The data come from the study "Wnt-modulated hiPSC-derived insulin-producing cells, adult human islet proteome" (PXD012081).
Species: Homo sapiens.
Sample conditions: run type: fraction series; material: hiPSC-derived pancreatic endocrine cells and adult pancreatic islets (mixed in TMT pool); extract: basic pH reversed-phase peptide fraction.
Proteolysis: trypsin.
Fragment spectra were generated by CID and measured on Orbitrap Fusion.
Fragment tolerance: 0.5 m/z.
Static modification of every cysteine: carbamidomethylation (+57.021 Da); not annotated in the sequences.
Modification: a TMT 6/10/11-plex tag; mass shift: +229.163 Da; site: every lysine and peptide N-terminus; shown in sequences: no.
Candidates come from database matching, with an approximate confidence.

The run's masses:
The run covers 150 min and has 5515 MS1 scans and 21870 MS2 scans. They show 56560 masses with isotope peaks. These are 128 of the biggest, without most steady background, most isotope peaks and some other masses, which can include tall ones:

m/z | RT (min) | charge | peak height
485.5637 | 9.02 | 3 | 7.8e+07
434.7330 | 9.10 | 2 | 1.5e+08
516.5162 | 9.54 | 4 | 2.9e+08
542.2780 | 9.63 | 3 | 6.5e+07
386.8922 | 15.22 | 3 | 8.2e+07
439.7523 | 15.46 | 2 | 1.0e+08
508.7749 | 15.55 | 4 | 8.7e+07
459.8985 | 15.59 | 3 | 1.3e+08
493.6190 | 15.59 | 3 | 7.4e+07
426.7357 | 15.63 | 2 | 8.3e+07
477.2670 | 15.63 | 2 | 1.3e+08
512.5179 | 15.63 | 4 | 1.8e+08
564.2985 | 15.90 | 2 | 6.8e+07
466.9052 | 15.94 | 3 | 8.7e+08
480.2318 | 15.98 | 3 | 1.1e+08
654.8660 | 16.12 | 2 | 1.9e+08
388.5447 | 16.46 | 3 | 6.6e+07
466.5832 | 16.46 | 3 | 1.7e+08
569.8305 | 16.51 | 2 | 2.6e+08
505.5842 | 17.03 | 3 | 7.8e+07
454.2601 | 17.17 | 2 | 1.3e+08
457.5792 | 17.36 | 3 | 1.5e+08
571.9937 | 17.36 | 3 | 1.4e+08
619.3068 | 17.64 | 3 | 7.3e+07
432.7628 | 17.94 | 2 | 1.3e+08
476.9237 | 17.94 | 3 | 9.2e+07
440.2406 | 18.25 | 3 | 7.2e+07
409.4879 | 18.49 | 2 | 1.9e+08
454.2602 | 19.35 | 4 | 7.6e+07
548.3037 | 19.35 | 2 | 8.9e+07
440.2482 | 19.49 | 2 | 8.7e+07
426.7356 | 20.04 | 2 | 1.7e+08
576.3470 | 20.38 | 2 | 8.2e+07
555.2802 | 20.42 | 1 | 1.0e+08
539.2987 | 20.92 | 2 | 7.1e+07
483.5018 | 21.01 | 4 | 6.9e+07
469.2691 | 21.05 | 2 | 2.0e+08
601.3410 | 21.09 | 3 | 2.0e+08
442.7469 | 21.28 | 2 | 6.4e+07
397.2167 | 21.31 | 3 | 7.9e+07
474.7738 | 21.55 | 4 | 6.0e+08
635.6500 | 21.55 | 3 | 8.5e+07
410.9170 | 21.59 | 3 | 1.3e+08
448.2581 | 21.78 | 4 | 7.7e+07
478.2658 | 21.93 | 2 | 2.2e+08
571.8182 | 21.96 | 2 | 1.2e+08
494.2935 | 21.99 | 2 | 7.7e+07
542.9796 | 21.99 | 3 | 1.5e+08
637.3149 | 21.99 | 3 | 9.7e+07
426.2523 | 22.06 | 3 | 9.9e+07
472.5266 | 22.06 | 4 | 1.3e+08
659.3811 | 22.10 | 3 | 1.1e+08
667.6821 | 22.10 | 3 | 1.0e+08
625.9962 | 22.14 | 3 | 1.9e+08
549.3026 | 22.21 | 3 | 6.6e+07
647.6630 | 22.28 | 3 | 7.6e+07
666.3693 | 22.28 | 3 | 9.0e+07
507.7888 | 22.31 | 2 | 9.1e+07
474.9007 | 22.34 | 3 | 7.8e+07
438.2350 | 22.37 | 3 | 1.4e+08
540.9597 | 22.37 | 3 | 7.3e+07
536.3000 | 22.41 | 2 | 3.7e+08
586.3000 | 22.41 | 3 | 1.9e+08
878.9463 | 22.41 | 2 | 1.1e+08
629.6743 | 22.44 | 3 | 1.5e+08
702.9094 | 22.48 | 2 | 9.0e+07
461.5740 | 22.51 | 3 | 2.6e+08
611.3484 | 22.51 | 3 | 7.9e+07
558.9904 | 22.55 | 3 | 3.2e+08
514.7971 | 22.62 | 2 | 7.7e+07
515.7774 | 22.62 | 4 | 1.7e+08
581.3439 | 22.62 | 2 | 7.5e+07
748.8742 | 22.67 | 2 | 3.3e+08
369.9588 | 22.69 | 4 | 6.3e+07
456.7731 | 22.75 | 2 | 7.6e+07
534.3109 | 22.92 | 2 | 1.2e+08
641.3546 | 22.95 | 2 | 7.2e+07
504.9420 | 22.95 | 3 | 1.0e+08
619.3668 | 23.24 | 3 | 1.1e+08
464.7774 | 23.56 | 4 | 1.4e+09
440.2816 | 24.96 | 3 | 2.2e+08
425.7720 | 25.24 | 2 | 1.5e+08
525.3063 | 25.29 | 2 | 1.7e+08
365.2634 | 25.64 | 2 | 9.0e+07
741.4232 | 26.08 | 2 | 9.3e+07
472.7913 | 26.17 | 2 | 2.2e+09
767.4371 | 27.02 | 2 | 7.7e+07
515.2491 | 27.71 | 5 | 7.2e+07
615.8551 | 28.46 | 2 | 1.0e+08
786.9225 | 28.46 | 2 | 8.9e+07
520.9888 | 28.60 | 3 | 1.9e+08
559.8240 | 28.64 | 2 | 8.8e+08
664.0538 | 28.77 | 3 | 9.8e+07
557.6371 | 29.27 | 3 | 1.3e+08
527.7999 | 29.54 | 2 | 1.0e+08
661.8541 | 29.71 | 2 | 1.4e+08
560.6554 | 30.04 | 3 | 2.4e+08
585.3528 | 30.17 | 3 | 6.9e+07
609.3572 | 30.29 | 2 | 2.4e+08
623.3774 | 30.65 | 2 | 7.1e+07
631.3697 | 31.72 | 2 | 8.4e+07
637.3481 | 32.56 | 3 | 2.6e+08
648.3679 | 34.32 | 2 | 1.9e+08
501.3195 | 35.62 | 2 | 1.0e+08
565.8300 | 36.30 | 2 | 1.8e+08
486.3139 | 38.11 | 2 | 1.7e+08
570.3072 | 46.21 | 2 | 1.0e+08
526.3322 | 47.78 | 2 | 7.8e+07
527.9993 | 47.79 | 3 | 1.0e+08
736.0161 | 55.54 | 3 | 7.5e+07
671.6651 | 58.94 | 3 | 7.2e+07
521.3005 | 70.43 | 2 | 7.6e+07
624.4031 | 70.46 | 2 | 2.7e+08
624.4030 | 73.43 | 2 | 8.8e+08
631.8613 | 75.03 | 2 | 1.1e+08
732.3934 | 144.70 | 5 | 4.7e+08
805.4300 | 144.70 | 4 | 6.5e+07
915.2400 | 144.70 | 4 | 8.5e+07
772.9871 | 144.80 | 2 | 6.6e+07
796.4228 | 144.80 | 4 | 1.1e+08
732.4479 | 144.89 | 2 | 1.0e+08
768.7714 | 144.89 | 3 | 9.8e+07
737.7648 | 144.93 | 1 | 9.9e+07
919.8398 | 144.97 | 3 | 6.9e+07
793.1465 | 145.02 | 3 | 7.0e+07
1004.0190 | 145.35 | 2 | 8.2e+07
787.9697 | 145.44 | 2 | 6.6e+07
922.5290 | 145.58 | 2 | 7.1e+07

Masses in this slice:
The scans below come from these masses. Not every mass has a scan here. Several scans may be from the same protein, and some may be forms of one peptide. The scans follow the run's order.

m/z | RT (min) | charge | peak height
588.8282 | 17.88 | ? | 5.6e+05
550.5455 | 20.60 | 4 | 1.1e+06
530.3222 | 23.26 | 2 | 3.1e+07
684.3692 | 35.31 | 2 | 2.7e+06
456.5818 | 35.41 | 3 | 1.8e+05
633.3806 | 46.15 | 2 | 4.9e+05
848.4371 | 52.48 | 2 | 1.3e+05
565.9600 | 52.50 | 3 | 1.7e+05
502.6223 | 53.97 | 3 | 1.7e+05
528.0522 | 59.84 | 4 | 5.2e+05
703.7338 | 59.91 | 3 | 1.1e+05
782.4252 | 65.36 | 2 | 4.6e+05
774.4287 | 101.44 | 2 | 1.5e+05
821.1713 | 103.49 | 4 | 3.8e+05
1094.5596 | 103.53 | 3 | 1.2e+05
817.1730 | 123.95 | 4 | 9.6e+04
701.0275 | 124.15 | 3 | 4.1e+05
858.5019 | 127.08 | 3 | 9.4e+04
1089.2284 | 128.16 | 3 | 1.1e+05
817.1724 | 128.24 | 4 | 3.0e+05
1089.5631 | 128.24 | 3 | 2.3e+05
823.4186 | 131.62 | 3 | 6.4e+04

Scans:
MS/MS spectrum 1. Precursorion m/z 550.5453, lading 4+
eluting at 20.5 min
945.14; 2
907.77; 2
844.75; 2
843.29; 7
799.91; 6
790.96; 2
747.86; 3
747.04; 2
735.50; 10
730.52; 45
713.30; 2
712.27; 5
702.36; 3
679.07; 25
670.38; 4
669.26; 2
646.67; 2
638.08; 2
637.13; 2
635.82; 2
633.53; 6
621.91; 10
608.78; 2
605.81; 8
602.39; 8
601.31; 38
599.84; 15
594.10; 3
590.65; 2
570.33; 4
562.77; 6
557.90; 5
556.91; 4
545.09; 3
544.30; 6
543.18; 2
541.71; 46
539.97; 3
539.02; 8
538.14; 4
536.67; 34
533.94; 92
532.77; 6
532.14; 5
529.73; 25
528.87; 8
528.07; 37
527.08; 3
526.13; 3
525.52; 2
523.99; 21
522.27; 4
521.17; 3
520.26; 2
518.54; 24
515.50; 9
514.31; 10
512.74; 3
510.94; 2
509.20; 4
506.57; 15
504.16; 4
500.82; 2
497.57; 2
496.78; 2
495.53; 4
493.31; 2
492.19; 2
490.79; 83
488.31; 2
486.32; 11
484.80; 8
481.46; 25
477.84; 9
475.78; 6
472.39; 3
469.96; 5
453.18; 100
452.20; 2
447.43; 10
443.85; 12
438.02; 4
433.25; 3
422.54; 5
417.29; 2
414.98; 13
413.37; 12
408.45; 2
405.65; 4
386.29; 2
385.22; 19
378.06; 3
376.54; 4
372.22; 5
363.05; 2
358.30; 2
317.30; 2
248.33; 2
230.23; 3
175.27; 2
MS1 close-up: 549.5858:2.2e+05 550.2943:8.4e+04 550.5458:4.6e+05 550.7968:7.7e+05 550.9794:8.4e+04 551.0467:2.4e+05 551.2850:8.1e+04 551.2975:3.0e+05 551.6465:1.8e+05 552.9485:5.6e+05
Annotated peaks: 385.22 (y3+), 514.31 (y4+), 601.31 (y5+), 730.52 (y6+), 477.84 (b4++), 621.91 (b6++), 453.18 (b7+++), 735.50 (b8++), 490.79 (b8+++), 533.94 (b9+++), 605.81 (b11+++), 413.37 (b3++ or y7-H2O++), 679.07 (b7++ or y11-H2O++), 386.29 (y3+ isotope), 602.39 (y5+ isotope)
Putative peptide: TKHECQNLESEPIR 99%
Source protein: Centromere protein F (CENPF, P49454)

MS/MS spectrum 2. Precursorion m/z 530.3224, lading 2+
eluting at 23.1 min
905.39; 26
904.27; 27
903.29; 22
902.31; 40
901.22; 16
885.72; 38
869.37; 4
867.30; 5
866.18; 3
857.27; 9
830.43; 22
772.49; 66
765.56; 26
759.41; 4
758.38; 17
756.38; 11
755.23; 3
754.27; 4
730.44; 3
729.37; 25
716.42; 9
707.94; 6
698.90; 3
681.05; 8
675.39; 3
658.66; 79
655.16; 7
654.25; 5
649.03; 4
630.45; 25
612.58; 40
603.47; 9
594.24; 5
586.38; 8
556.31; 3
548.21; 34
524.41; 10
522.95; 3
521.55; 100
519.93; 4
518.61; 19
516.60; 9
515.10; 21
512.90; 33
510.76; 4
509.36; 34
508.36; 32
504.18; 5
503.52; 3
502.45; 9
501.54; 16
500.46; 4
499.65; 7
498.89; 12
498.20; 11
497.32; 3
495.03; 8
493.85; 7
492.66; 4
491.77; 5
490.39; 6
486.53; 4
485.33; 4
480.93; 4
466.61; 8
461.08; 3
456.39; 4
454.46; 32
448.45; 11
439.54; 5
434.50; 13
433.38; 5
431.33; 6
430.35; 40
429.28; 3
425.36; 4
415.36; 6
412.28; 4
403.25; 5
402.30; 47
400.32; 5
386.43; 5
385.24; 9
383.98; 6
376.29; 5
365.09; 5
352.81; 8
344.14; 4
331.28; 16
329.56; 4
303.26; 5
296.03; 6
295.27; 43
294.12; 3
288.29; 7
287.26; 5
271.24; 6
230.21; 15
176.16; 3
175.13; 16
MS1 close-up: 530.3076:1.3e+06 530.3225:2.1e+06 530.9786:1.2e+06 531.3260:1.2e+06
Annotated peaks: 175.13 (y1+), 288.29 (y2+), 630.45 (y5+), 729.37 (y6+), 331.28 (b1+), 430.35 (b2+), 772.49 (b5+), 885.72 (b6+), 271.24 (y2-NH3+), 385.24 (y3-NH3+), 412.28 (b2-H2O+), 303.26 (a1+), 501.54 (a3+), 402.30 (y3+ or a2+), 521.55 (prec-H2O++), 431.33 (b2+ isotope), 730.44 (y6+ isotope)
Putative peptide: TVVENIR 45%
Source protein: Nuclear pore complex protein Nup107 (NUP107, P57740), if the peptide is right

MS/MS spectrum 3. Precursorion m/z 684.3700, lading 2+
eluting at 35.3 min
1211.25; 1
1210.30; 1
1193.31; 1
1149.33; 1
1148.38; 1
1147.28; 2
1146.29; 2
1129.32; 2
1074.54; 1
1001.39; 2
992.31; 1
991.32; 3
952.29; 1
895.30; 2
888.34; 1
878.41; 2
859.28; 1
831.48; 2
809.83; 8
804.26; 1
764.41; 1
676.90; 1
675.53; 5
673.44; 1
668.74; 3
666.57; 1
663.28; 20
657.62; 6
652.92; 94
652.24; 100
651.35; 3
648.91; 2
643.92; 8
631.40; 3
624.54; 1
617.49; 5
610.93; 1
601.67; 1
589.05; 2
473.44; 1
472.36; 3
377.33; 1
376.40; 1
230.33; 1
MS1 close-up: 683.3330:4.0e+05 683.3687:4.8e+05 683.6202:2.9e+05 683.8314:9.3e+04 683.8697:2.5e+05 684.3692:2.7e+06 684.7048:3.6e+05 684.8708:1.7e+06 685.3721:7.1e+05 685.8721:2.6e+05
Annotated peaks: 991.32 (y8+), 472.36 (b2-H2O+), 675.53 (prec-H2O++), 473.44 (b2-H2O+ isotope), 992.31 (y8+ isotope)
Putative peptide: M[Oxidation]LNYQGLQR 90%
Source protein: Galactocerebrosidase (GALC, P54803)

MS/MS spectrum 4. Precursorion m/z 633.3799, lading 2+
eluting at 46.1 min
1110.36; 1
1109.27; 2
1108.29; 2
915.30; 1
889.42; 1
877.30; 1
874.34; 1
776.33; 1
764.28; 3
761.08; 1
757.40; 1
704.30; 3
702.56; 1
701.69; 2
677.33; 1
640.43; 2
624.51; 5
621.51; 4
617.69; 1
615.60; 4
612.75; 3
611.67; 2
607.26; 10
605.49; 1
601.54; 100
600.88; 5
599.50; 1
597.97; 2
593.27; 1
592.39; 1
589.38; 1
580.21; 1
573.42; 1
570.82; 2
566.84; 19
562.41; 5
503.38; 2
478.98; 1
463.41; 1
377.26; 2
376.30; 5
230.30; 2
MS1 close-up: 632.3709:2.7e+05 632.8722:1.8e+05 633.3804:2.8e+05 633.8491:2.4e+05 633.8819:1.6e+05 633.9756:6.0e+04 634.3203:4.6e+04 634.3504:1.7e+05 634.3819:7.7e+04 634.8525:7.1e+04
Annotated peaks: 376.30 (y1+), 562.41 (y3+), 704.30 (b4+), 624.51 (prec-H2O++)
Putative peptide: M[Oxidation]IVDVSK 90%
Source protein: Disco-interacting protein 2 homolog B (DIP2B, Q9P265)

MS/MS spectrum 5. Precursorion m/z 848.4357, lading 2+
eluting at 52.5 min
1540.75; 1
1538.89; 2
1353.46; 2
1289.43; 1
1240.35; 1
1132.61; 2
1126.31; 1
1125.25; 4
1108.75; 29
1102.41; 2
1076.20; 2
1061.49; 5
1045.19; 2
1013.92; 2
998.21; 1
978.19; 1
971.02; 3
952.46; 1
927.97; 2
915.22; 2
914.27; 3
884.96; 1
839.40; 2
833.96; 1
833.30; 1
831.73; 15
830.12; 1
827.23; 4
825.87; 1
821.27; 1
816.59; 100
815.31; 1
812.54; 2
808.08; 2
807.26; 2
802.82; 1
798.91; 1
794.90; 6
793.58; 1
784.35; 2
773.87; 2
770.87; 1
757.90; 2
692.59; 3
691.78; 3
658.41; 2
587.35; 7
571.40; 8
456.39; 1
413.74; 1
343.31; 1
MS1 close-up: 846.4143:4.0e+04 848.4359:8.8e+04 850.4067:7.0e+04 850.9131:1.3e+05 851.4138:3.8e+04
Annotated peaks: 587.35 (y4+), 1125.25 (y8+), 571.40 (b3+), 839.40 (prec-H2O++), 1126.31 (y8+ isotope)
Putative peptide: ILDM[Oxidation]CCAPGGK 99%
Source protein: 28S rRNA (cytosine(4447)-C(5))-methyltransferase (NOP2, P46087)

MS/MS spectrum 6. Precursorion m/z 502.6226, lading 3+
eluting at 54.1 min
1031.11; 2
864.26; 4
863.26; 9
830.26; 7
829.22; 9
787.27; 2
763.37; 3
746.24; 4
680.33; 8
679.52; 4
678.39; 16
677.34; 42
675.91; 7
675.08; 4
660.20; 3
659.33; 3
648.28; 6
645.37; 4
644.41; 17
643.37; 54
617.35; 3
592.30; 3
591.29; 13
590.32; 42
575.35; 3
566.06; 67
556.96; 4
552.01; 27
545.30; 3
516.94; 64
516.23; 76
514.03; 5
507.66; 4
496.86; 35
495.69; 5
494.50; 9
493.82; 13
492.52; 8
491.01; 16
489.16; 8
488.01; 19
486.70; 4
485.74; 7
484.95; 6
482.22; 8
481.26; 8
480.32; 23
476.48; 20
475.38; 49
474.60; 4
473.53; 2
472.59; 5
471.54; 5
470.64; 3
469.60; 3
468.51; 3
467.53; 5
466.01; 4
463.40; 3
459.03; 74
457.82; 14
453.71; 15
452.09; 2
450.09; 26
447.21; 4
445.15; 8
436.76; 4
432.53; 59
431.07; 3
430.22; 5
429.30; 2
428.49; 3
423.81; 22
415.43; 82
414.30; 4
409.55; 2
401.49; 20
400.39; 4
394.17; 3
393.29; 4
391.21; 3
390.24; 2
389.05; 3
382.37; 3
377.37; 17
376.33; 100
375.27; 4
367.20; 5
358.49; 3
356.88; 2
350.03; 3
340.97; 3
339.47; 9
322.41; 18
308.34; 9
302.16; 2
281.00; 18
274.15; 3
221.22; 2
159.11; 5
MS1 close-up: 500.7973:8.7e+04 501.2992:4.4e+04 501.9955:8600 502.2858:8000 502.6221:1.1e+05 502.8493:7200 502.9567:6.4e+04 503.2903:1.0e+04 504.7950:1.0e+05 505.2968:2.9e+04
Annotated peaks: 376.33 (y1+), 475.38 (y2+), 590.32 (y3+), 677.34 (y4+), 339.47 (y4++), 432.53 (y5++), 367.20 (b1+), 480.32 (b2+), 643.37 (b3+), 322.41 (b3++), 415.43 (b4++), 459.03 (b5++), 516.23 (b6++), 566.06 (b7++), 496.86 (prec-H2O+++), 159.11 (imm(W)), 377.37 (y1+ isotope), 476.48 (y2+ isotope), 481.26 (b2+ isotope), 591.29 (y3+ isotope), 644.41 (b3+ isotope), 678.39 (y4+ isotope)
Putative peptide: HIYWSDVK 99%
Source protein: Low-density lipoprotein receptor-related protein 2 (LRP2, P98164)

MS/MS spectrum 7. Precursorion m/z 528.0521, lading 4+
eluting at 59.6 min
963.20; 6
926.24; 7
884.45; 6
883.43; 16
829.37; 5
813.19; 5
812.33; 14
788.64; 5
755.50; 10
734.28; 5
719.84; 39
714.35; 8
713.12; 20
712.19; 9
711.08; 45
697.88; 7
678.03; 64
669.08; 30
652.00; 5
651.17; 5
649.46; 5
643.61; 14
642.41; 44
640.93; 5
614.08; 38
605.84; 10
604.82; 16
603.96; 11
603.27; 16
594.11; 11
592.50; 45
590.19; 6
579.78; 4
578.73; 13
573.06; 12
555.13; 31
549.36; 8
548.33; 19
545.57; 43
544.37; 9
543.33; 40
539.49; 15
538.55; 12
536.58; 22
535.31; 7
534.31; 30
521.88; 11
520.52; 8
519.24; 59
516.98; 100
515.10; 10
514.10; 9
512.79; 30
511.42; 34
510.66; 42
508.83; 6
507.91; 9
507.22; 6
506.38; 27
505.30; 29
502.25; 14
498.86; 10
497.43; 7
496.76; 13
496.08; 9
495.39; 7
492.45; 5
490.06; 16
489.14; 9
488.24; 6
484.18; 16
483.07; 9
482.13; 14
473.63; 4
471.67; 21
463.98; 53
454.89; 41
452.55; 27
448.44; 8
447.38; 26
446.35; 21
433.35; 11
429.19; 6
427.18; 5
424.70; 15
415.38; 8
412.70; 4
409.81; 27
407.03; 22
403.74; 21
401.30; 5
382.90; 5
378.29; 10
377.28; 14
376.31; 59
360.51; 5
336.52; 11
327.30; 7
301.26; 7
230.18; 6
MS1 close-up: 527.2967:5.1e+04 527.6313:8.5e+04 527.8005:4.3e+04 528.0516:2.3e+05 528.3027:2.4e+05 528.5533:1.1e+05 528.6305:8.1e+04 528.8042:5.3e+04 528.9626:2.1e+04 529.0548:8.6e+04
Annotated peaks: 376.31 (y1+), 447.38 (y2+), 534.31 (y3+), 463.98 (y7++), 545.57 (y8++), 614.08 (y9++), 649.46 (y10++), 678.03 (y11++), 543.33 (b3+), 642.41 (b4+), 755.50 (b5+), 510.66 (b8++), 592.50 (b9++), 719.84 (b12++), 788.64 (b13++), 555.13 (b14+++), 711.08 (b12-H2O++), 301.26 (a1+), 377.28 (y1+ isotope), 448.44 (y2+ isotope), 535.31 (y3+ isotope), 544.37 (b3+ isotope), 643.61 (b4+ isotope)
Putative peptide: VVDVIGAHYPGTHSAK 99%
Source protein: Galactocerebrosidase (GALC, P54803)

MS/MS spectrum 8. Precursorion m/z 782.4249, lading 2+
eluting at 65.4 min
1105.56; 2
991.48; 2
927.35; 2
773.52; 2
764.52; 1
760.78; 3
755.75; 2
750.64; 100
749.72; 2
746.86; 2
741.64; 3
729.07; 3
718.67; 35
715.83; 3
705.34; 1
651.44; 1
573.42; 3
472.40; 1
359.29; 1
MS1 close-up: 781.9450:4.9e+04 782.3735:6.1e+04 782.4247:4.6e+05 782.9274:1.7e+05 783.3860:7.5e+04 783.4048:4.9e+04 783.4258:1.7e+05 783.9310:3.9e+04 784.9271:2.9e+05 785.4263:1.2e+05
Annotated peaks: 991.48 (y8+), 359.29 (b1+), 472.40 (b2+), 573.42 (b3+)
Putative peptide: ELTPLQAM[Oxidation]M[Oxidation]LR 90%
Source protein: WW domain-binding protein 11 (WBP11, Q9Y2W2)

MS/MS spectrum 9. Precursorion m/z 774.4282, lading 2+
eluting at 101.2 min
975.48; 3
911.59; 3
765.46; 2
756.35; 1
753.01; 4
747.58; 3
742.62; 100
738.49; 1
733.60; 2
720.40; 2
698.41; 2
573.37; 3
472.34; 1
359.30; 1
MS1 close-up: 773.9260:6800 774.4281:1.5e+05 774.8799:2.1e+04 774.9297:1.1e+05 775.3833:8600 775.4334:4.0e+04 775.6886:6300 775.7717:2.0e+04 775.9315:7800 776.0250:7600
Annotated peaks: 975.48 (y8+), 359.30 (b1+), 472.34 (b2+), 573.37 (b3+), 911.59 (b6+)
Putative peptide: ELTPLQAMM[Oxidation]LR 45% / ELTPLQAM[Oxidation]MLR 45%
These differ only in where the modification sits.
Source protein: WW domain-binding protein 11 (WBP11, Q9Y2W2)

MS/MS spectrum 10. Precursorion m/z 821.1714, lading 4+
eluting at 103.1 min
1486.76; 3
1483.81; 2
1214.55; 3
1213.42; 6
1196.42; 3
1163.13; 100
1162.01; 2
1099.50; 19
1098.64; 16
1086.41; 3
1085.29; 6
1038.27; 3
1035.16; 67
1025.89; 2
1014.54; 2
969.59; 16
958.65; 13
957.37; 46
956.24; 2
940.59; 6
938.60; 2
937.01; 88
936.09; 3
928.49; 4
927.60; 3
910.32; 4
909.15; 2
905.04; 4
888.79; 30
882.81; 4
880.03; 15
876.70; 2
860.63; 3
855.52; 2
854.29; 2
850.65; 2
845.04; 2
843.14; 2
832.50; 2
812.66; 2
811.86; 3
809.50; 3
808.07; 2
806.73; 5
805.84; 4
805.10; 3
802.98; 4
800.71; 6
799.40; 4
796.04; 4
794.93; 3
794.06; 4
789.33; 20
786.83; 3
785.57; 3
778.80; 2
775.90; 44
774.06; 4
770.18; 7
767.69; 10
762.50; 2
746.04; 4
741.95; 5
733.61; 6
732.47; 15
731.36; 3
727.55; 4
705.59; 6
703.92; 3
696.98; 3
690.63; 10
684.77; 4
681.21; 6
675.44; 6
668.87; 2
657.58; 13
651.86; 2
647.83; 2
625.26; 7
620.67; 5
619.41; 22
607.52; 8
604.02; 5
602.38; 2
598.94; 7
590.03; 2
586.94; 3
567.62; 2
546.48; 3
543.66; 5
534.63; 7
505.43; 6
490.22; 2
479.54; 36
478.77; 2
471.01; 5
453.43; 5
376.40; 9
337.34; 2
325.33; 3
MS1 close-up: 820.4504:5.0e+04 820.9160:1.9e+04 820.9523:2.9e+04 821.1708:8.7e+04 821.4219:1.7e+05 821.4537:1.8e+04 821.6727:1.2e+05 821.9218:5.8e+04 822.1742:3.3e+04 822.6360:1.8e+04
Annotated peaks: 376.40 (y1+), 505.43 (y2+), 619.41 (y3+), 732.47 (y4+), 860.63 (y5+), 957.37 (y6+), 479.54 (y6++), 705.59 (y10++), 880.03 (b10++), 937.01 (b11++), 1035.16 (b13++), 1099.50 (b14++), 1163.13 (b15++), 733.61 (y4+ isotope)
Putative peptide: DM[Oxidation]EKLDEM[Oxidation]EFNPVQQPQLNEK 99%
Source protein: WW domain-binding protein 11 (WBP11, Q9Y2W2)

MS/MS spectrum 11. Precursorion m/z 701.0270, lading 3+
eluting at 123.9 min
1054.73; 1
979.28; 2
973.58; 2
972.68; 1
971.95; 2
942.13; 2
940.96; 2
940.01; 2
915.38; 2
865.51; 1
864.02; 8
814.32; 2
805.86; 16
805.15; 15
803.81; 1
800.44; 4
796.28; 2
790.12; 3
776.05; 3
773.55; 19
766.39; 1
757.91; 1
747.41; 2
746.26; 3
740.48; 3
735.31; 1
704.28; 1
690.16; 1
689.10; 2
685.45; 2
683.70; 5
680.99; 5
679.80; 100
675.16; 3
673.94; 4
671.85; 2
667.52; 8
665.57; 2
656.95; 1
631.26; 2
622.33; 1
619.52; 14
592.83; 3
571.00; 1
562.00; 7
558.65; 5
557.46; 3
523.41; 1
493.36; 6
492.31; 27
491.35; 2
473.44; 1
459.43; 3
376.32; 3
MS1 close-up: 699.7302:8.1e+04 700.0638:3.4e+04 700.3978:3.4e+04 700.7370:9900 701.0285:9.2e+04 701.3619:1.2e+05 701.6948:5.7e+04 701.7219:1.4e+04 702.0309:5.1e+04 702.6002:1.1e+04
Annotated peaks: 376.32 (y1+), 805.86 (y11++), 492.31 (b2+), 562.00 (b7++), 619.52 (b8++), 740.48 (b10++), 790.12 (b11++), 493.36 (b2+ isotope)
Putative peptide: FDPDRFDDELVM[Oxidation]K 99%
Source protein: Cytochrome P450 20A1 (CYP20A1, Q6UW02)

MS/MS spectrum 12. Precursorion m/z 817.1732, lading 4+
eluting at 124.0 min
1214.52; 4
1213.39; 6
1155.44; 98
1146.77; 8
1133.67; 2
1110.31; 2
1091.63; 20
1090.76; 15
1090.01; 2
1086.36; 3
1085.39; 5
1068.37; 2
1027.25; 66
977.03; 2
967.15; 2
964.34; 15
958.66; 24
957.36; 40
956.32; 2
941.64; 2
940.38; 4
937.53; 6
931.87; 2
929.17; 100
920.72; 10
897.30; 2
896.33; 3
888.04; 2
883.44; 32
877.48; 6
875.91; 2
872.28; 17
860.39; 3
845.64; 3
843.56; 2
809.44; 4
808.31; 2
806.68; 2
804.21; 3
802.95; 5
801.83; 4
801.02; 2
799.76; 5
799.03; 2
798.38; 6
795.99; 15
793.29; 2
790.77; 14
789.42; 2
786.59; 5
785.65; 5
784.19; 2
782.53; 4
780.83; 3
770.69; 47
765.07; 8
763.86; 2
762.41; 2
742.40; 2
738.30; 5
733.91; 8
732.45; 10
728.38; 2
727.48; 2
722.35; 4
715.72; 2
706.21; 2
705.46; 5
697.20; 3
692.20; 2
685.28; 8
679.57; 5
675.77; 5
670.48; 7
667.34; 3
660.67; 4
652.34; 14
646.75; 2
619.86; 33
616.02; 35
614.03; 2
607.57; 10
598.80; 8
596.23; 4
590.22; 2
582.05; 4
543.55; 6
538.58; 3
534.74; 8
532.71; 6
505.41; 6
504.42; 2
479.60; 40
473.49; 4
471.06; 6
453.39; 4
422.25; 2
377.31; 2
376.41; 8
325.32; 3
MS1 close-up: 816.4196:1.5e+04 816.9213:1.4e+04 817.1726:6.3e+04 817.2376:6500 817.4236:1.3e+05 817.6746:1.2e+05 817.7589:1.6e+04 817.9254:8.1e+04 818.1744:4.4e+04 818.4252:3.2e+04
Relative to scan 10, the neutral mass is about 15.99 Da lighter. Recurring here: scan 10's y1+, y2+, y4+, y6+, y6++ and y10++. Shifted by that mass, divided by the ion's charge: scan 10's b10++ to 872.28, b11++ to 929.17, b13++ to 1027.25, b15++ to 1155.44.
Annotated peaks: 376.41 (y1+), 505.41 (y2+), 732.45 (y4+), 957.36 (y6+), 479.60 (y6++), 607.57 (y8++), 705.46 (y10++), 733.91 (b8++), 872.28 (b10++), 929.17 (b11++), 1027.25 (b13++), 1155.44 (b15++), 377.31 (y1+ isotope)
Putative peptide: DMEKLDEM[Oxidation]EFNPVQQPQLNEK 75% / DM[Oxidation]EKLDEMEFNPVQQPQLNEK 20%
These differ only in where the modification sits.
Source protein: WW domain-binding protein 11 (WBP11, Q9Y2W2)

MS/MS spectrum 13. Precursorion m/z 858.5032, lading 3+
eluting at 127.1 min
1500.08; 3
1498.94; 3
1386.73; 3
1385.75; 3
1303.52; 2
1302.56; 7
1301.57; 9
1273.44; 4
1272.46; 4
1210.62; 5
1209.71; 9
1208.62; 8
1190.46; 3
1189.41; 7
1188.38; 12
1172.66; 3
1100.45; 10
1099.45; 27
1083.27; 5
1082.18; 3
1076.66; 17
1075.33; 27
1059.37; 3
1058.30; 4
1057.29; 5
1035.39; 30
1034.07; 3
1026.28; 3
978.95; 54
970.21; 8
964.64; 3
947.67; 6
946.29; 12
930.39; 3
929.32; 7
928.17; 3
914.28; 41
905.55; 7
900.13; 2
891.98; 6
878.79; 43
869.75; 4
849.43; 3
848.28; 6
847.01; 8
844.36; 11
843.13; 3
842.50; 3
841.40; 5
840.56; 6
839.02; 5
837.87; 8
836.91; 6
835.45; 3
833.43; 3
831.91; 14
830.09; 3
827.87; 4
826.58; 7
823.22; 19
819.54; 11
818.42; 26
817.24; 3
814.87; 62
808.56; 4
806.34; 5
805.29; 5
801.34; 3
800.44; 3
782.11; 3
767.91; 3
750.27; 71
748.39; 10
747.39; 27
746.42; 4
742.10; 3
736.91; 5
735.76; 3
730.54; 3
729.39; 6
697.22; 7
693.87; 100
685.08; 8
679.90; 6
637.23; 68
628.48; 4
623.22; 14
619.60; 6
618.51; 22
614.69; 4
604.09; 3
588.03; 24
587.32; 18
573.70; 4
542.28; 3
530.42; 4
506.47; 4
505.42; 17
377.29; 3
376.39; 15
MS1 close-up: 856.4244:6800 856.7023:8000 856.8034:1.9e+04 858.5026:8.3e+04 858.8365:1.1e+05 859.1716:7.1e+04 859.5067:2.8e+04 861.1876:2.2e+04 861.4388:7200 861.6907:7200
Annotated peaks: 376.39 (y1+), 505.42 (y2+), 618.51 (y3+), 747.39 (y4+), 818.42 (y5+), 946.29 (y6+), 1075.33 (y7+), 1188.38 (y8+), 1301.57 (y9+), 587.32 (b6++), 637.23 (b7++), 1385.75 (b8+), 693.87 (b8++), 1498.94 (b9+), 750.27 (b9++), 878.79 (b11++), 914.28 (b12++), 978.95 (b13++), 1035.39 (b14++), 729.39 (y4-H2O+), 800.44 (y5-H2O+), 814.87 (y12++ or b10++), 1099.45 (y15++ or b15++), 506.47 (y2+ isotope), 619.60 (y3+ isotope), 730.54 (y4-H2O+ isotope), 748.39 (y4+ isotope), 819.54 (y5+ isotope), 1189.41 (y8+ isotope), 1302.56 (y9+ isotope), 1386.73 (b8+ isotope), 1500.08 (b9+ isotope)
Putative peptide: FKNPNNVLIEQAELEK 99%
Source protein: Glutamate-rich protein 1 (ERICH1, Q86X53)

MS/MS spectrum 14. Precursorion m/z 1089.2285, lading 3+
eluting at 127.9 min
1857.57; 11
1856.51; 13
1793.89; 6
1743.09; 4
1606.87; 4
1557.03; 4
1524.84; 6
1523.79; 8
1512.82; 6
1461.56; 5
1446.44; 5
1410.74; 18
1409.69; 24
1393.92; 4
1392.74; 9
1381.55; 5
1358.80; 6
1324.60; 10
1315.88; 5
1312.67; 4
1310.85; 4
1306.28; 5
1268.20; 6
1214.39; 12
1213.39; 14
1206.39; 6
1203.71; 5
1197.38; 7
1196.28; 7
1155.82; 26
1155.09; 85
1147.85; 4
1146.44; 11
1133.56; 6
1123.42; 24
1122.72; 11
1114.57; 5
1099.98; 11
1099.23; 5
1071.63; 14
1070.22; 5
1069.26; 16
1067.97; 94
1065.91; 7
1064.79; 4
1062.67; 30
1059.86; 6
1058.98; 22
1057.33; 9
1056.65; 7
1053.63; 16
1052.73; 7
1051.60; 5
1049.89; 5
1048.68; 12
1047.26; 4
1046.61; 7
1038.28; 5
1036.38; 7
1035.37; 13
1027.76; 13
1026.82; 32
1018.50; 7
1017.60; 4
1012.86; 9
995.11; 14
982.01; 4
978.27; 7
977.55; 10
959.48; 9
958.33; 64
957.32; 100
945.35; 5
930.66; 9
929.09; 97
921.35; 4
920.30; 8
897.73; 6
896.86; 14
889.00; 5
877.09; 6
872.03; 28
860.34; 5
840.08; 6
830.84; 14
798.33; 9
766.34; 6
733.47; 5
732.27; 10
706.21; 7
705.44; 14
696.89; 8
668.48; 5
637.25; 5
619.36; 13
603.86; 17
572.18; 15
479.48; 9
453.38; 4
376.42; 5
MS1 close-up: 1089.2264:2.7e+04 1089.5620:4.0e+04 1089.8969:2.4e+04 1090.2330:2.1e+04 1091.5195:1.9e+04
Relative to scan 10, the neutral mass is about 15.99 Da lighter. Recurring here: scan 10's y3+, y4+, y5+, y6+ and y10++. Moved by the same mass, divided by the ion's charge: scan 10's b10++ to 872.03, b11++ to 929.09, b13++ to 1026.82, b15++ to 1155.09.
Annotated peaks: 619.36 (y3+), 732.27 (y4+), 860.34 (y5+), 957.32 (y6+), 1213.39 (y8+), 1312.67 (y9+), 1409.69 (y10+), 705.44 (y10++), 1523.79 (y11+), 978.27 (b4+), 1206.39 (b6+), 603.86 (b6++), 798.33 (b9++), 872.03 (b10++), 1856.51 (b11+), 929.09 (b11++), 977.55 (b12++), 1026.82 (b13++), 1155.09 (b15++), 1324.60 (b18++), 1146.44 (b15-NH3++ or b15-H2O++), 958.33 (y6+ isotope), 1214.39 (y8+ isotope), 1410.74 (y10+ isotope), 1524.84 (y11+ isotope), 1857.57 (b11+ isotope)
Putative peptide: DM[Oxidation]EKLDEMEFNPVQQPQLNEK 95% / DMEKLDEM[Oxidation]EFNPVQQPQLNEK 5%
These differ only in where the modification sits.
Source protein: WW domain-binding protein 11 (WBP11, Q9Y2W2)

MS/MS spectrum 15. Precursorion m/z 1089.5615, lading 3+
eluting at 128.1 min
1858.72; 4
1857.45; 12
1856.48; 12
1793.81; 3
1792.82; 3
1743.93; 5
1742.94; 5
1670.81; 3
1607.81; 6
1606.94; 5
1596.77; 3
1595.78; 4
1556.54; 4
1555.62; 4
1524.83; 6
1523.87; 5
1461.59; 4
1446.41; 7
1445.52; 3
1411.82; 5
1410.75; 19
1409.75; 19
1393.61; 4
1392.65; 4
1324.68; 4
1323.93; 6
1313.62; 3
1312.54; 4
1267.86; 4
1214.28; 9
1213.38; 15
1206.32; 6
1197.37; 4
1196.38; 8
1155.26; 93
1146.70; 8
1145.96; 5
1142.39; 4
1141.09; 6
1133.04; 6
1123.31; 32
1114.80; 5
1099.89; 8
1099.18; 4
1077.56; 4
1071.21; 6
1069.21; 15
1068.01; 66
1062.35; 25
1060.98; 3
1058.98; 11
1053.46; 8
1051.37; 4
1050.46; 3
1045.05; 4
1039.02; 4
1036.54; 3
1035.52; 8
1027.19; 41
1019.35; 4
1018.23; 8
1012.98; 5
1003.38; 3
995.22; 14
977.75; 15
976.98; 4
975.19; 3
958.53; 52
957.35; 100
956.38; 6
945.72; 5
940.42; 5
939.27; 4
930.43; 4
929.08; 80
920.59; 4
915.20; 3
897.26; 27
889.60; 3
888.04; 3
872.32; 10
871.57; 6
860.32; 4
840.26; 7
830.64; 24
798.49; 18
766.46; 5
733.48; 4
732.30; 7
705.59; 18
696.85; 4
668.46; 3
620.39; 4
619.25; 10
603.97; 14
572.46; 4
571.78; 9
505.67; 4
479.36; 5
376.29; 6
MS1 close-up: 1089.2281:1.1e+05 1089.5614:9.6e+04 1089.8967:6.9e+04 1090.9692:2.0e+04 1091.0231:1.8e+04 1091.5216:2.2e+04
Annotated peaks: 376.29 (y1+), 619.25 (y3+), 732.30 (y4+), 860.32 (y5+), 957.35 (y6+), 1213.38 (y8+), 1312.54 (y9+), 1409.75 (y10+), 705.59 (y10++), 1670.81 (y12+), 603.97 (b6++), 1595.78 (b9+), 798.49 (b9++), 872.32 (b10++), 1856.48 (b11+), 929.08 (b11++), 977.75 (b12++), 1027.19 (b13++), 1155.26 (b15++), 1445.52 (b20++), 1196.38 (y8-NH3+), 1146.70 (b15-NH3++), 1018.23 (b13-H2O++ or b13-NH3++), 620.39 (y3+ isotope), 733.48 (y4+ isotope), 958.53 (y6+ isotope), 1197.37 (y8-NH3+ isotope), 1214.28 (y8+ isotope), 1313.62 (y9+ isotope), 1410.75 (y10+ isotope), 1596.77 (b9+ isotope), 1857.45 (b11+ isotope)
Putative peptide: DM[Oxidation]EKLDEMEFNPVQQPQLNEK via the M+1 peak 90% / DMEKLDEM[Oxidation]EFNPVQQPQLNEK via the M+1 peak 5%
These differ only in where the modification sits.
Source protein: WW domain-binding protein 11 (WBP11, Q9Y2W2)

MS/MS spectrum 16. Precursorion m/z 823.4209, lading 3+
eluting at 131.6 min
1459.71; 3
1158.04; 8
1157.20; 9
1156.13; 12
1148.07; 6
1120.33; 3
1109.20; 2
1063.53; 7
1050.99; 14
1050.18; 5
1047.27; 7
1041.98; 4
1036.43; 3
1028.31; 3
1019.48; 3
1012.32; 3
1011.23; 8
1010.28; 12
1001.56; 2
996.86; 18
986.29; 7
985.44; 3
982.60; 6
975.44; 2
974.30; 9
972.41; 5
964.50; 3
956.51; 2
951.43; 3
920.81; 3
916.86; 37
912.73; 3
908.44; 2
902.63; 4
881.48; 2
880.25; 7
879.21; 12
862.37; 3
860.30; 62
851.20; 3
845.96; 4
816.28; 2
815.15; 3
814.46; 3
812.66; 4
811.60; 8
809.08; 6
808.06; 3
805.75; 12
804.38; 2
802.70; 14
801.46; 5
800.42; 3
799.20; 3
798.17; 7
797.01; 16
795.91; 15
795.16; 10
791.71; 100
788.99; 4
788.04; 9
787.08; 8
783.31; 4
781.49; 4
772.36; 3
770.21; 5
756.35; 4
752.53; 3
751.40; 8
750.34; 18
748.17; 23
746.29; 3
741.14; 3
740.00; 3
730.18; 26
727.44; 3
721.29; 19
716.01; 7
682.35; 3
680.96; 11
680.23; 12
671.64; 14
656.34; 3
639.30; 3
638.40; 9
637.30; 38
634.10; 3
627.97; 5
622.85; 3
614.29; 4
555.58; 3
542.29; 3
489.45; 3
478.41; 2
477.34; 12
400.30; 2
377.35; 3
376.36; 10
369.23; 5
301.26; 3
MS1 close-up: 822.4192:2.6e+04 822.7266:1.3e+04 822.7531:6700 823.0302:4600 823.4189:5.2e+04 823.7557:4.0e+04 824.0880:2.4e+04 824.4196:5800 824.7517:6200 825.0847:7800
Annotated peaks: 376.36 (y1+), 477.34 (y2+), 637.30 (y3+), 750.34 (y4+), 879.21 (y5+), 1010.28 (y6+), 985.44 (y14++), 1063.53 (y15++), 614.29 (b3+), 730.18 (b10++), 860.30 (b12++), 916.86 (b13++), 996.86 (b14++), 680.23 (y9++ or b9++), 721.29 (b10-NH3++ or b10-H2O++), 377.35 (y1+ isotope), 478.41 (y2+ isotope), 638.40 (y3+ isotope), 751.40 (y4+ isotope), 880.25 (y5+ isotope), 1011.23 (y6+ isotope)
Putative peptide: IRDTFCSYSVMELCTK 99%
Source protein: Disco-interacting protein 2 homolog B (DIP2B, Q9P265)

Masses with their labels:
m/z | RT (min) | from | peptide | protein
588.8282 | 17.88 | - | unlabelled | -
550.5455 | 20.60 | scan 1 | TKHECQNLESEPIR | CENPF
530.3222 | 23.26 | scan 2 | TVVENIR (only a guess) | NUP107, if the peptide is right
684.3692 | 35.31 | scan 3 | M[Oxidation]LNYQGLQR | GALC
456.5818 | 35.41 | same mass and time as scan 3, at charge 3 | M[Oxidation]LNYQGLQR | GALC
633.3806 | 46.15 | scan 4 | M[Oxidation]IVDVSK | DIP2B
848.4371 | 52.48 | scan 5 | ILDM[Oxidation]CCAPGGK | NOP2
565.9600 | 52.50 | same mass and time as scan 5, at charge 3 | ILDM[Oxidation]CCAPGGK | NOP2
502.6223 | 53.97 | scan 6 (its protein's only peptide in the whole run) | HIYWSDVK | LRP2 (rests on one peptide)
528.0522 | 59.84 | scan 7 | VVDVIGAHYPGTHSAK | GALC
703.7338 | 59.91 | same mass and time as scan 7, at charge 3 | VVDVIGAHYPGTHSAK | GALC
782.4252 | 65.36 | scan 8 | ELTPLQAM[Oxidation]M[Oxidation]LR | WBP11
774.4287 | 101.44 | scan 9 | ELTPLQAMM[Oxidation]LR (site uncertain) | WBP11
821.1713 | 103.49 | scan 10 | DM[Oxidation]EKLDEM[Oxidation]EFNPVQQPQLNEK | WBP11
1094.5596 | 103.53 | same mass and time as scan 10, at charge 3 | DM[Oxidation]EKLDEM[Oxidation]EFNPVQQPQLNEK | WBP11
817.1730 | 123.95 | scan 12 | DMEKLDEM[Oxidation]EFNPVQQPQLNEK (site uncertain) | WBP11
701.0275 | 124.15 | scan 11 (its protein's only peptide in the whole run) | FDPDRFDDELVM[Oxidation]K | CYP20A1 (rests on one peptide)
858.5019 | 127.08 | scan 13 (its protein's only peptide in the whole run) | FKNPNNVLIEQAELEK | ERICH1 (rests on one peptide)
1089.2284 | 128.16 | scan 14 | DM[Oxidation]EKLDEMEFNPVQQPQLNEK (site uncertain) | WBP11
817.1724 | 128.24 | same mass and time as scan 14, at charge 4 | DM[Oxidation]EKLDEMEFNPVQQPQLNEK (site uncertain) | WBP11
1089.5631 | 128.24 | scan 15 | DM[Oxidation]EKLDEMEFNPVQQPQLNEK via the M+1 peak (site uncertain) | WBP11
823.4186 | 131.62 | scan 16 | IRDTFCSYSVMELCTK | DIP2B

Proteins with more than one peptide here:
- Scans 3 and 7: 2 peptides of Galactocerebrosidase (GALC, P54803). These scans cover residues 212-220 and 246-261 of its 685 residues.
- Scans 4 and 16: 2 peptides of Disco-interacting protein 2 homolog B (DIP2B, Q9P265). These scans cover residues 1093-1099 and 1245-1260 of its 1576 residues.
- Scans 8, 9, 10, 12, 14 and 15: 2 peptides of WW domain-binding protein 11 (WBP11, Q9Y2W2). These scans cover residues 56-76 and 326-336 of its 641 residues.